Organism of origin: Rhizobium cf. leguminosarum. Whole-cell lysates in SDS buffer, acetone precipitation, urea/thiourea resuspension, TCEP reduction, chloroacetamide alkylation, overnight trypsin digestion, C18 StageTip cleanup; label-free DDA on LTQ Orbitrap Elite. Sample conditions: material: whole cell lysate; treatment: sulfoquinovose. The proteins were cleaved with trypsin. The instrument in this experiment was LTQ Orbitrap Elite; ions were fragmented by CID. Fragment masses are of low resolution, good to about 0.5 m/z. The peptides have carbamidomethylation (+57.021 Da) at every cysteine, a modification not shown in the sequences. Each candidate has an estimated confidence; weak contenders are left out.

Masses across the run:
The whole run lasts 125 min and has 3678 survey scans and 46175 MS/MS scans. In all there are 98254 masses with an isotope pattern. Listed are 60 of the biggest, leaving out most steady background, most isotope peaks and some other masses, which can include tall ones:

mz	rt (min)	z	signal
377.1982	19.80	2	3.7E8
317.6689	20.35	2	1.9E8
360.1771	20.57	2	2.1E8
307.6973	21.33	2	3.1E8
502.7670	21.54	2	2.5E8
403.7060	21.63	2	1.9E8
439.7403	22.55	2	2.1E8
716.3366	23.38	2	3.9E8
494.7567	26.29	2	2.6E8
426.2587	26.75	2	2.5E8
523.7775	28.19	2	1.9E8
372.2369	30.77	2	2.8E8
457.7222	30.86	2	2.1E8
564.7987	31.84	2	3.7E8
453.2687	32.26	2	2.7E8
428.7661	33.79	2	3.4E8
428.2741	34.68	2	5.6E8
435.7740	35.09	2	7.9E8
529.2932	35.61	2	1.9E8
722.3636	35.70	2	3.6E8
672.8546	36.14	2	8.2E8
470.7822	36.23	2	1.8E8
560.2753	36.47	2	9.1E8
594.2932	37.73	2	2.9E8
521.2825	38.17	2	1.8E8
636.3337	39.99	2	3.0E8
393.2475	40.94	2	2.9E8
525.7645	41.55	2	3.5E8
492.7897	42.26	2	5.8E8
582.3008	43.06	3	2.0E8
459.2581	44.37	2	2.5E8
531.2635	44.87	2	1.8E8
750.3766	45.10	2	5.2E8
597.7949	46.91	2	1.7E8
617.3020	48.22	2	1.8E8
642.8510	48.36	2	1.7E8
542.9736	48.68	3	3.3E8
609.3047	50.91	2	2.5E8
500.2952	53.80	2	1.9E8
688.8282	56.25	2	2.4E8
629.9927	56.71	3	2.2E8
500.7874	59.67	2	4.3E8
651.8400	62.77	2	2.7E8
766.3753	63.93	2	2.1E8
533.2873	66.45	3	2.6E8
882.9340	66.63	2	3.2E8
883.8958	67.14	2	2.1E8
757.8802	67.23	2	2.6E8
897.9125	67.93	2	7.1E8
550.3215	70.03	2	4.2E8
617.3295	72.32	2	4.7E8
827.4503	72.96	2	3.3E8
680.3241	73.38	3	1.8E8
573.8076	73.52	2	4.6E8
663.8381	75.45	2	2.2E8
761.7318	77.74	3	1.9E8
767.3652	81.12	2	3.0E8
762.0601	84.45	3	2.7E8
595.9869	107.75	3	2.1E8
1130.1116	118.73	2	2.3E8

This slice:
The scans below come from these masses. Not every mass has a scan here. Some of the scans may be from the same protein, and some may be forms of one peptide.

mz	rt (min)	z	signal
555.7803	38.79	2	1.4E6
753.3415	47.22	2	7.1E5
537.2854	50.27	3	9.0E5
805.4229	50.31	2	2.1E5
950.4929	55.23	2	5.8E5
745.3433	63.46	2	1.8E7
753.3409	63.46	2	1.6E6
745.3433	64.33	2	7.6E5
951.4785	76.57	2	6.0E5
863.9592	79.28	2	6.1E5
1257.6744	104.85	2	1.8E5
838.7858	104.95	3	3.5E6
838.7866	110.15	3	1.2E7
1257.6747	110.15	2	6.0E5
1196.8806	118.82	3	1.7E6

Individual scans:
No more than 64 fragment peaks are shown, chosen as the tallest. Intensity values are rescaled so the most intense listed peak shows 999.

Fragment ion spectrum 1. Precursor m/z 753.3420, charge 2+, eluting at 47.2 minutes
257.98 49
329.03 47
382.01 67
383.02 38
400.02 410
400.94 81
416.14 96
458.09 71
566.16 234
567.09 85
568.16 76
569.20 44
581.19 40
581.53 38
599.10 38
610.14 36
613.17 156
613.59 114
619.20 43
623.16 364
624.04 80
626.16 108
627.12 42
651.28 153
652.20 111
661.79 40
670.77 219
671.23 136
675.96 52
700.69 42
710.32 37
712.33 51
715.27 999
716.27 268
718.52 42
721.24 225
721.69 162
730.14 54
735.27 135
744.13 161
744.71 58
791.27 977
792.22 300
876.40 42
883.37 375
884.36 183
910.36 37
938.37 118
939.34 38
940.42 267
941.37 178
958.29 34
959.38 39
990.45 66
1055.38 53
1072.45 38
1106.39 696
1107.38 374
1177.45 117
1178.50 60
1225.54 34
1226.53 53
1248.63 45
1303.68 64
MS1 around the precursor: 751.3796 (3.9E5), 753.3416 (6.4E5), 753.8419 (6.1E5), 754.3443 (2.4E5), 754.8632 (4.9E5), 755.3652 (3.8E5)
Assignments: 566.16 [y5] | 623.16 [y6] | 791.27 [y8] | 938.37 [y9] | 1106.39 [y11] | 1177.45 [y12] | 257.98 [b2] | 329.03 [b3] | 400.02 [b4] | 715.27 [b7] | 883.37 [b9] | 940.42 [b10] | 1225.54 [b13] | 613.17 [b13++] | 670.77 [b14++] | 382.01 [b4-H2O] | 744.13 [precursor-H2O++] | 400.94 [b4 isotope] | 567.09 [y5 isotope] | 624.04 [y6 isotope] | 716.27 [b7 isotope] | 792.22 [y8 isotope] | 884.36 [b9 isotope] | 939.34 [y9 isotope] | 941.37 [b10 isotope] | 1107.38 [y11 isotope] | 1178.50 [y12 isotope]
Ranking:
1. KEAAPAM[Oxidation]PAGPGMDF, probability 0.99

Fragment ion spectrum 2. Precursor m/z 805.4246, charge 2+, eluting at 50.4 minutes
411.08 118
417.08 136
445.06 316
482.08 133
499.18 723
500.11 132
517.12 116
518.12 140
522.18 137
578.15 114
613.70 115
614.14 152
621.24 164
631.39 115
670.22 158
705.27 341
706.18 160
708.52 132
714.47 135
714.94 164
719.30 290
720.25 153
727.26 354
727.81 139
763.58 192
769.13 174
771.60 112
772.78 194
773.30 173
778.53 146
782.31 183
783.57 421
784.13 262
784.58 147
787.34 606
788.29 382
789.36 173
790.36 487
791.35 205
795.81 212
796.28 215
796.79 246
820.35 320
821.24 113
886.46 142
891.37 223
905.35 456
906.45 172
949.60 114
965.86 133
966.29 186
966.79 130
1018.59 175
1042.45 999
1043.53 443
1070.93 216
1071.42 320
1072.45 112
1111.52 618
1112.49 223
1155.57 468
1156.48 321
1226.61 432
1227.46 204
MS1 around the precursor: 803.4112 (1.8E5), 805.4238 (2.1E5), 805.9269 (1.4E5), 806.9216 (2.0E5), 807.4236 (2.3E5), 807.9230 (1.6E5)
Assignments: 499.18 [y4] | 719.30 [y6] | 790.36 [y7] | 905.35 [y8] | 1042.45 [y9] | 1155.57 [y10] | 1226.61 [y11] | 613.70 [y11++] | 727.26 [y13++] | 705.27 [b7] | 820.35 [b8] | 891.37 [b9] | 1111.52 [b11] | 773.30 [y7-NH3] | 796.28 [precursor-H2O++] | 500.11 [y4 isotope] | 706.18 [b7 isotope] | 720.25 [y6 isotope] | 791.35 [y7 isotope] | 821.24 [b8 isotope] | 906.45 [y8 isotope] | 1043.53 [y9 isotope] | 1112.49 [b11 isotope] | 1156.48 [y10 isotope] | 1227.46 [y11 isotope]
Ranking:
1. GVNIALHDAGYPLNR, probability 0.99

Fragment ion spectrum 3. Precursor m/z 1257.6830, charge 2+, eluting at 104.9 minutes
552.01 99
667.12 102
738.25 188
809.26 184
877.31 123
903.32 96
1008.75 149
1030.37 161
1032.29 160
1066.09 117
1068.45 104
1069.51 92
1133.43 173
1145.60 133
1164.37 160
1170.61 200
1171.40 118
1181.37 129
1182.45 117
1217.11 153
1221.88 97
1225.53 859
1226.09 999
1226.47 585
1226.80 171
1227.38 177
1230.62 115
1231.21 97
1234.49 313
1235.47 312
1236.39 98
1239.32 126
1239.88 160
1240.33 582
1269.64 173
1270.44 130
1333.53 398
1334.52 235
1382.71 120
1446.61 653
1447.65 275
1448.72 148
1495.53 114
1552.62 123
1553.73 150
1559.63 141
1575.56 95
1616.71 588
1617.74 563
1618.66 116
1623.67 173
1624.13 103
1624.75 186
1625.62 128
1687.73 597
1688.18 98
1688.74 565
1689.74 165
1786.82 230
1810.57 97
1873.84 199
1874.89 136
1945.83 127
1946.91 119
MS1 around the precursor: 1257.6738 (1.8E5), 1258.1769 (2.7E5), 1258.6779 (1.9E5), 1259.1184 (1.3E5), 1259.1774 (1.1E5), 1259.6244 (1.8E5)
Assignments: 903.32 [y8] | 1032.29 [y9] | 1133.43 [y10] | 1234.49 [y11] | 1333.53 [y12] | 1446.61 [y13] | 1559.63 [y14] | 1616.71 [y15] | 1687.73 [y16] | 1786.82 [y17] | 1873.84 [y18] | 1066.09 [y21++] | 1068.45 [b12] | 1181.37 [b13] | 809.26 [b9-H2O] | 1164.37 [b13-NH3] | 667.12 [y12++ or y6-H2O] | 1182.45 [b13 isotope] | 1334.52 [y12 isotope] | 1447.65 [y13 isotope] | 1617.74 [y15 isotope] | 1874.89 [y18 isotope]
Ranking:
1. AALQDAASVAGLLVTTEAM[Oxidation]IAEKPK, probability 0.90

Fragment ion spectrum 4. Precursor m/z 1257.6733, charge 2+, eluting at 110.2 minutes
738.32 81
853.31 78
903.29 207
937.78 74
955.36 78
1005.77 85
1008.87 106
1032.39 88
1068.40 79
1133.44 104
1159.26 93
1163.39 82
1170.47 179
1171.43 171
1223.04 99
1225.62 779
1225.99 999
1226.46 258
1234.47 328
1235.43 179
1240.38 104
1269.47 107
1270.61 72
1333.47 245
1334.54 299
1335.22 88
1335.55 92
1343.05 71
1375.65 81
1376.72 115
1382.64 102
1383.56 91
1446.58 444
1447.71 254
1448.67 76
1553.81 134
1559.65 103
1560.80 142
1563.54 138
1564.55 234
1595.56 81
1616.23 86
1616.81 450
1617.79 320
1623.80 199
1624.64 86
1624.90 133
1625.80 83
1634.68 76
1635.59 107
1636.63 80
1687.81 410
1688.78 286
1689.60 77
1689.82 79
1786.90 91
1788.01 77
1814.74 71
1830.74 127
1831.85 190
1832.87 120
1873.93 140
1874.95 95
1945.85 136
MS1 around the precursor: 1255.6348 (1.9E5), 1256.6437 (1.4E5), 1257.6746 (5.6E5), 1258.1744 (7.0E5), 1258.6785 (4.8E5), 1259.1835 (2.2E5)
The same precursor as scan 3, but 5 min later. The peaks in common include that scan's y11, y12, y13, y14, y15, y16, y17 and y18.
Assignments: 903.29 [y8] | 1032.39 [y9] | 1133.44 [y10] | 1234.47 [y11] | 1333.47 [y12] | 1446.58 [y13] | 1559.65 [y14] | 1616.81 [y15] | 1687.81 [y16] | 1786.90 [y17] | 1873.93 [y18] | 937.78 [y18++] | 955.36 [b11] | 1068.40 [b12] | 1163.39 [b13-H2O] | 1235.43 [y11 isotope] | 1447.71 [y13 isotope] | 1617.79 [y15 isotope] | 1688.78 [y16 isotope] | 1788.01 [y17 isotope] | 1874.95 [y18 isotope]
Ranking:
1. AALQDAASVAGLLVTTEAM[Oxidation]IAEKPK, probability 0.99

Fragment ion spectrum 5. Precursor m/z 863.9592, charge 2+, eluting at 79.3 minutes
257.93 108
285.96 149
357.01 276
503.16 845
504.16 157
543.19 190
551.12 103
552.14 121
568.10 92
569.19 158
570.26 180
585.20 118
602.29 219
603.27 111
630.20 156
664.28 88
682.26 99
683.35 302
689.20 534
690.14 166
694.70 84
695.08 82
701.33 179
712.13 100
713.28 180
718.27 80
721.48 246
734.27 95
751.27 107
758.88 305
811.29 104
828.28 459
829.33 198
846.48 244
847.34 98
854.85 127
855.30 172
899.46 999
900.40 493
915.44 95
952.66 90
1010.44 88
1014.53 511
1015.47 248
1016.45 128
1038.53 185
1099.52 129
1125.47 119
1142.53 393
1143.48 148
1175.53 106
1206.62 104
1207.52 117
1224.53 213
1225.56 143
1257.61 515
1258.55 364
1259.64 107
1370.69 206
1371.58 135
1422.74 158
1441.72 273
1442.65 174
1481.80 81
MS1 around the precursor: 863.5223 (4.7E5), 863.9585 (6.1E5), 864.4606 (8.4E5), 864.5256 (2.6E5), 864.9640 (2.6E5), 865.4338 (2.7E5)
Assignments: 503.16 [y5] | 602.29 [y6] | 689.20 [y7] | 899.46 [y9] | 1014.53 [y10] | 1142.53 [y11] | 1257.61 [y12] | 1370.69 [y13] | 1441.72 [y14] | 721.48 [y14++] | 285.96 [b2] | 357.01 [b3] | 585.20 [b5] | 713.28 [b6] | 828.28 [b7] | 1038.53 [b9] | 1125.47 [b10] | 1224.53 [b11] | 1481.80 [b14] | 811.29 [b7-NH3] | 1206.62 [b11-H2O] | 1207.52 [b11-NH3] | 1010.44 [a9] | 854.85 [precursor-H2O++] | 504.16 [y5 isotope] | 603.27 [y6 isotope] | 690.14 [y7 isotope] | 829.33 [b7 isotope] | 900.40 [y9 isotope] | 1015.47 [y10 isotope] | 1143.48 [y11 isotope] | 1225.56 [b11 isotope] | 1258.55 [y12 isotope] | 1371.58 [y13 isotope] | 1442.65 [y14 isotope]
Ranking:
1. WVALDQDPISVGTVAR, probability 0.99

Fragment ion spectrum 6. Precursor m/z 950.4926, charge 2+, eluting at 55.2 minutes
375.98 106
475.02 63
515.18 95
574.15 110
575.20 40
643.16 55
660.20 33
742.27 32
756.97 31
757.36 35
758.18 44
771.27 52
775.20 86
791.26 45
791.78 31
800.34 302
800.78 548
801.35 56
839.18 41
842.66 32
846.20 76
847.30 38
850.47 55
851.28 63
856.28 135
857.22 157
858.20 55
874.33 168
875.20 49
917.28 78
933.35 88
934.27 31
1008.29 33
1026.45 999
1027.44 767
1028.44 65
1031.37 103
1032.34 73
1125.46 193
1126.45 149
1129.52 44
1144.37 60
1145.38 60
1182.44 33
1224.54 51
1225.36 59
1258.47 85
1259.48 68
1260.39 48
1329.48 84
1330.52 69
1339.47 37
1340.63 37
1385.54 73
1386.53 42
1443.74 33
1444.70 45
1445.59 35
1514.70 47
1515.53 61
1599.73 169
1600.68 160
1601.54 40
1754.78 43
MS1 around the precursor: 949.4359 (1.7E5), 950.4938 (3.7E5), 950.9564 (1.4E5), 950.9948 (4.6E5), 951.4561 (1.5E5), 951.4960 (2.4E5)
Assignments: 515.18 [y5] | 643.16 [y6] | 771.27 [y8] | 1026.45 [y11] | 1125.46 [y12] | 1224.54 [y13] | 1339.47 [y14] | 1599.73 [y16] | 800.78 [y16++] | 775.20 [b7] | 874.33 [b8] | 1028.44 [b10] | 1129.52 [b11] | 1385.54 [b14] | 757.36 [b7-H2O] | 758.18 [b7-NH3] | 856.28 [b8-H2O] | 857.22 [b8-NH3] | 1182.44 [b12-H2O] | 858.20 [b8-NH3 isotope] | 875.20 [b8 isotope] | 1027.44 [y11 isotope] | 1126.45 [y12 isotope] | 1340.63 [y14 isotope] | 1386.53 [b14 isotope] | 1600.68 [y16 isotope]
Ranking:
1. NSVPYDVVPGTAGQPATVK, probability 0.99

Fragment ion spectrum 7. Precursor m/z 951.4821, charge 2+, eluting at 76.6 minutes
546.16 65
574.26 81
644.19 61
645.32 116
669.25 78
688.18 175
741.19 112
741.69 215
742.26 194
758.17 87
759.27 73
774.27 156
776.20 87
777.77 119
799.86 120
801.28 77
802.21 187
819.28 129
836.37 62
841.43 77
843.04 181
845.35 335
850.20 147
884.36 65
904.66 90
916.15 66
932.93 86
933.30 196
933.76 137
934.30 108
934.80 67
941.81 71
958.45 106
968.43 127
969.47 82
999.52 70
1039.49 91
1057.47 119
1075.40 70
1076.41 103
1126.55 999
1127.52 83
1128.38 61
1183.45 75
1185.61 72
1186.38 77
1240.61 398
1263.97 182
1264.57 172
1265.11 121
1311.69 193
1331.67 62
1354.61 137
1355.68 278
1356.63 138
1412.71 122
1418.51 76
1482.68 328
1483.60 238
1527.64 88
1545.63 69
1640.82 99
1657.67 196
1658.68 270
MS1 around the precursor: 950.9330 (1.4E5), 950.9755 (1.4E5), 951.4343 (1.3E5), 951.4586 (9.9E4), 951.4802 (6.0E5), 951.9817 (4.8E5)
Assignments: 574.26 [y5] | 645.32 [y6] | 774.27 [y7] | 845.35 [y8] | 958.45 [y9] | 1126.55 [y11] | 1240.61 [y12] | 1311.69 [y13] | 1412.71 [y14] | 799.86 [y15++] | 916.15 [y17++] | 776.20 [b7] | 1057.47 [b10] | 1527.64 [b15] | 841.43 [y16-H2O++] | 644.19 [b6-H2O] | 758.17 [b7-H2O] | 1039.49 [b10-H2O] | 1127.52 [y11 isotope]
Ranking:
1. AMTWTANPALAEAQASIR, probability 0.99

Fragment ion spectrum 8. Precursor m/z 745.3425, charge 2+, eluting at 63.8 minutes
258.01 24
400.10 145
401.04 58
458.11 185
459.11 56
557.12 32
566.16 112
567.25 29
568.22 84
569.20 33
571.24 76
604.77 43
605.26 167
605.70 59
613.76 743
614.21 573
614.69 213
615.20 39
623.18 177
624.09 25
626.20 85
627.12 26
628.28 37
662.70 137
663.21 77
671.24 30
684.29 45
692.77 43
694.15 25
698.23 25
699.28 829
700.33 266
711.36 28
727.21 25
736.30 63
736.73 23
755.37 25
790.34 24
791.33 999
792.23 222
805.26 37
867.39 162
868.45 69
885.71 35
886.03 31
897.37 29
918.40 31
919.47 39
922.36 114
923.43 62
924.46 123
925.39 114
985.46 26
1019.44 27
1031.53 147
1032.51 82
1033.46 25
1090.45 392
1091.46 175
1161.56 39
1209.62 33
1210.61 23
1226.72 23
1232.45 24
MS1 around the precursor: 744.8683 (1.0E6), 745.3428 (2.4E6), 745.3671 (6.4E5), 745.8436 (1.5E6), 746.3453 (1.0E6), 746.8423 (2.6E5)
Compared with scan 1, the neutral mass is about 16.00 Da lighter. Recurring here: that scan's b2, b4, y5, y6 and y8. Moved by the same mass, divided by the ion's charge: that scan's b7 to 699.28, b9 to 867.39, b10 to 924.46, b13 to 1209.62, b14++ to 662.70.
Assignments: 566.16 [y5] | 623.18 [y6] | 694.15 [y7] | 791.33 [y8] | 922.36 [y9] | 1090.45 [y11] | 1161.56 [y12] | 1232.45 [y13] | 258.01 [b2] | 400.10 [b4] | 568.22 [b6] | 699.28 [b7] | 867.39 [b9] | 924.46 [b10] | 1209.62 [b13] | 662.70 [b14++] | 605.26 [b13++ or y6-H2O] | 736.30 [precursor-H2O++] | 567.25 [y5 isotope] | 569.20 [b6 isotope] | 624.09 [y6 isotope] | 700.33 [b7 isotope] | 792.23 [y8 isotope] | 868.45 [b9 isotope] | 923.43 [y9 isotope] | 1091.46 [y11 isotope] | 1210.61 [b13 isotope]
Ranking:
1. KEAAPAMPAGPGMDF, probability 0.99

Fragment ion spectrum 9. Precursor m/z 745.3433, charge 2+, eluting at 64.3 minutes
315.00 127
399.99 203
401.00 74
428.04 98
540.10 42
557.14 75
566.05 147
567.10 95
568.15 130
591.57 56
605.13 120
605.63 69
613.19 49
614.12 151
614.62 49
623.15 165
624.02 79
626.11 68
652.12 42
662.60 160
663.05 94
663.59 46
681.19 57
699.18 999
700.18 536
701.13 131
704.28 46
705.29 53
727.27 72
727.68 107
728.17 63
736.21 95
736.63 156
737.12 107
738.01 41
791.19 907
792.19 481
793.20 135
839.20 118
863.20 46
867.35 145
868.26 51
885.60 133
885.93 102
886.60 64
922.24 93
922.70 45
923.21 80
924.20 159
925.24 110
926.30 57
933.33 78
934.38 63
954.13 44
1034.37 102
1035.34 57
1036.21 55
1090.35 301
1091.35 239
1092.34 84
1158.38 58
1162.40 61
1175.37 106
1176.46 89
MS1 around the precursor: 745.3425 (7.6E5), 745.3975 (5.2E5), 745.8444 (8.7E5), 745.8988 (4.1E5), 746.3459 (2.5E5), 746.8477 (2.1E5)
Same precursor as scan 8. Shared peaks include that scan's b7, b9, b10, y5, y6, y8, y9 and y11.
Assignments: 566.05 [y5] | 623.15 [y6] | 791.19 [y8] | 922.24 [y9] | 1090.35 [y11] | 399.99 [b4] | 568.15 [b6] | 699.18 [b7] | 867.35 [b9] | 924.20 [b10] | 681.19 [b7-H2O] | 540.10 [a6] | 605.13 [y6-H2O or b13++] | 736.21 [precursor-H2O++] | 401.00 [b4 isotope] | 624.02 [y6 isotope] | 700.18 [b7 isotope] | 792.19 [y8 isotope] | 868.26 [b9 isotope] | 925.24 [b10 isotope] | 1091.35 [y11 isotope]
Ranking:
1. KEAAPAMPAGPGMDF, probability 0.99

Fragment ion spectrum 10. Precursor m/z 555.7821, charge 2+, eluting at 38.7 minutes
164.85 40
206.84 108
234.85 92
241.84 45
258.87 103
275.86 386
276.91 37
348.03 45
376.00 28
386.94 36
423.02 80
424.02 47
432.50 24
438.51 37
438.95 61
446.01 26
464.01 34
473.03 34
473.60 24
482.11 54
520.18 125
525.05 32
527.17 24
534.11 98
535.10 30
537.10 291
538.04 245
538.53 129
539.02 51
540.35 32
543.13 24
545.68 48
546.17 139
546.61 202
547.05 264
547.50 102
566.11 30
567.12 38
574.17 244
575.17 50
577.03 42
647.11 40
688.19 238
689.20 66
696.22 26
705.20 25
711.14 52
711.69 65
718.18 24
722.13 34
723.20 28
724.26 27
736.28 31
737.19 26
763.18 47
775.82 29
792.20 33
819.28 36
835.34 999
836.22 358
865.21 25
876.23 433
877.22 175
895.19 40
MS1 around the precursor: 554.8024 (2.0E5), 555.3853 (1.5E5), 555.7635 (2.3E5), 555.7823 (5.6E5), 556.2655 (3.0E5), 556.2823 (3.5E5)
Assignments: 376.00 [y4] | 574.17 [y6] | 688.19 [y7] | 835.34 [y8] | 275.86 [b2] | 423.02 [b3] | 537.10 [b4] | 792.20 [b7] | 258.87 [b2-NH3] | 520.18 [b4-NH3] | 718.18 [b6-NH3] | 876.23 [b8-NH3] | 546.61 [precursor-H2O++] | 575.17 [y6 isotope] | 689.20 [y7 isotope] | 836.22 [y8 isotope] | 877.22 [b8-NH3 isotope]
Ranking:
1. FQFNPTGTAK, probability 0.80
2. something unlisted, probability 0.20

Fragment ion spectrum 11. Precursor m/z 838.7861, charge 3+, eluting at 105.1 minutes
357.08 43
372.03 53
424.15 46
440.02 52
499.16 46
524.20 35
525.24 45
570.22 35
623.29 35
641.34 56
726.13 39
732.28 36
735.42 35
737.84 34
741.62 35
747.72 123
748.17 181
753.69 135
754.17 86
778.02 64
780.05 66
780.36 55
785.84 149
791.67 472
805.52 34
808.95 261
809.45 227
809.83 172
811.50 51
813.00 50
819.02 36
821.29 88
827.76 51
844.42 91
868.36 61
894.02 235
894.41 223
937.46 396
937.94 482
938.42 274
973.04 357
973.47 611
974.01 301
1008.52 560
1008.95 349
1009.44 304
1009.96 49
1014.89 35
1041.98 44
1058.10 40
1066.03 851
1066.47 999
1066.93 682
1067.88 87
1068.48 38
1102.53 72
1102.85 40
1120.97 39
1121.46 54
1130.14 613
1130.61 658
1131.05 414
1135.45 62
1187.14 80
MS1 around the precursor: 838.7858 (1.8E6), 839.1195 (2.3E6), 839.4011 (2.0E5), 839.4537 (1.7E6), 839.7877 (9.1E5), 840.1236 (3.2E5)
Assignments: 780.36 [y14++] | 808.95 [y15++] | 844.42 [y16++] | 894.02 [y17++] | 937.94 [y18++] | 973.47 [y19++] | 1008.52 [y20++] | 1066.47 [y21++] | 1130.14 [y22++] | 753.69 [y22+++] | 791.67 [y23+++] | 499.16 [b5] | 570.22 [b6] | 641.34 [b7] | 1068.48 [b12] | 623.29 [b7-H2O]
Ranking:
1. AALQDAASVAGLLVTTEAM[Oxidation]IAEKPK, probability 0.90

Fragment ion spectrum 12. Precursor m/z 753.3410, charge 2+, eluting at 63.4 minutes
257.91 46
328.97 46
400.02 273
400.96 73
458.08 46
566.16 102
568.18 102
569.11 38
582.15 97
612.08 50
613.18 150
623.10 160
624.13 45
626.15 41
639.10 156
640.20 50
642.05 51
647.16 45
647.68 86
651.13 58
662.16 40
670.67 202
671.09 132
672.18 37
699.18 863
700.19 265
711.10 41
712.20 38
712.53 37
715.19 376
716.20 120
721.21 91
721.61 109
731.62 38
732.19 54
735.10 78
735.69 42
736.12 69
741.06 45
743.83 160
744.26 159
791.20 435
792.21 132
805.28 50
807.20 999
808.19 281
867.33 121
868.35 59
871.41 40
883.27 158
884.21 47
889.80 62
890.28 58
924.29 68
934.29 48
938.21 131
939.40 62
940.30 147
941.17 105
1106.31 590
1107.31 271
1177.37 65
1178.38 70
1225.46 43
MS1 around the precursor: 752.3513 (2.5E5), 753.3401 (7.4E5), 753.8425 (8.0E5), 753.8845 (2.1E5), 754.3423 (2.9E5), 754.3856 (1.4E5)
Same precursor as scan 1, but 16 min later. Recurring here: scan 1's b13++, b14++, y5, y6, y8, y9, y11 and y12.
Assignments: 566.16 [y5] | 623.10 [y6] | 791.20 [y8] | 938.21 [y9] | 1106.31 [y11] | 1177.37 [y12] | 257.91 [b2] | 328.97 [b3] | 400.02 [b4] | 568.18 [b6] | 715.19 [b7] | 883.27 [b9] | 940.30 [b10] | 1225.46 [b13] | 613.18 [b13++] | 670.67 [b14++] | 744.26 [precursor-H2O++] | 400.96 [b4 isotope] | 569.11 [b6 isotope] | 624.13 [y6 isotope] | 716.20 [b7 isotope] | 792.21 [y8 isotope] | 884.21 [b9 isotope] | 939.40 [y9 isotope] | 941.17 [b10 isotope] | 1107.31 [y11 isotope]
Ranking:
1. KEAAPAM[Oxidation]PAGPGMDF, probability 0.60
2. KEAAPAMPAGPGM[Oxidation]DF, probability 0.40
The site of the modification is ambiguous.

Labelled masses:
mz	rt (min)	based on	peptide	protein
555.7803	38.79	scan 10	FQFNPTGTAK (uncertain)	MFS transporter (A0A444I444), if the peptide is right
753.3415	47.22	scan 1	KEAAPAM[Oxidation]PAGPGMDF	groL
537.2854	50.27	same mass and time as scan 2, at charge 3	GVNIALHDAGYPLNR	MFS transporter (A0A444I444)
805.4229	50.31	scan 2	GVNIALHDAGYPLNR	MFS transporter (A0A444I444)
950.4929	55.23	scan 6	NSVPYDVVPGTAGQPATVK	MFS transporter (A0A444I444)
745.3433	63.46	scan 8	KEAAPAMPAGPGMDF	groL
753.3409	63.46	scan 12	KEAAPAM[Oxidation]PAGPGMDF (site uncertain)	groL
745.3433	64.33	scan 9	KEAAPAMPAGPGMDF	groL
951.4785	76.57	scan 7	AMTWTANPALAEAQASIR	MFS transporter (A0A444I444)
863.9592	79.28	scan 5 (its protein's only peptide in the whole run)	WVALDQDPISVGTVAR	Methyltransferase (A0A154IJA5) (rests on one peptide)
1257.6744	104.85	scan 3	AALQDAASVAGLLVTTEAM[Oxidation]IAEKPK	groL
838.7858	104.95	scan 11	AALQDAASVAGLLVTTEAM[Oxidation]IAEKPK	groL
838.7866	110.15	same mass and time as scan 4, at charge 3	AALQDAASVAGLLVTTEAM[Oxidation]IAEKPK	groL
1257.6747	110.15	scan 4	AALQDAASVAGLLVTTEAM[Oxidation]IAEKPK	groL
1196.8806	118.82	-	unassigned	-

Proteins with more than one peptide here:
- Scans 1, 3, 4, 8, 9, 11 and 12: 2 peptides of Chaperonin GroEL (groL, A0A7Y2W4X6, Rhizobium laguerreae). These scans cover residues 503-542 of its 542 residues.
- Scans 2, 6 and 7: 3 peptides of MFS transporter (EHI47_10660, A0A444I444, Rhizobium leguminosarum). These scans cover residues 335-352, 388-406 and 434-448 of its 628 residues. Scan 10 may belong here too.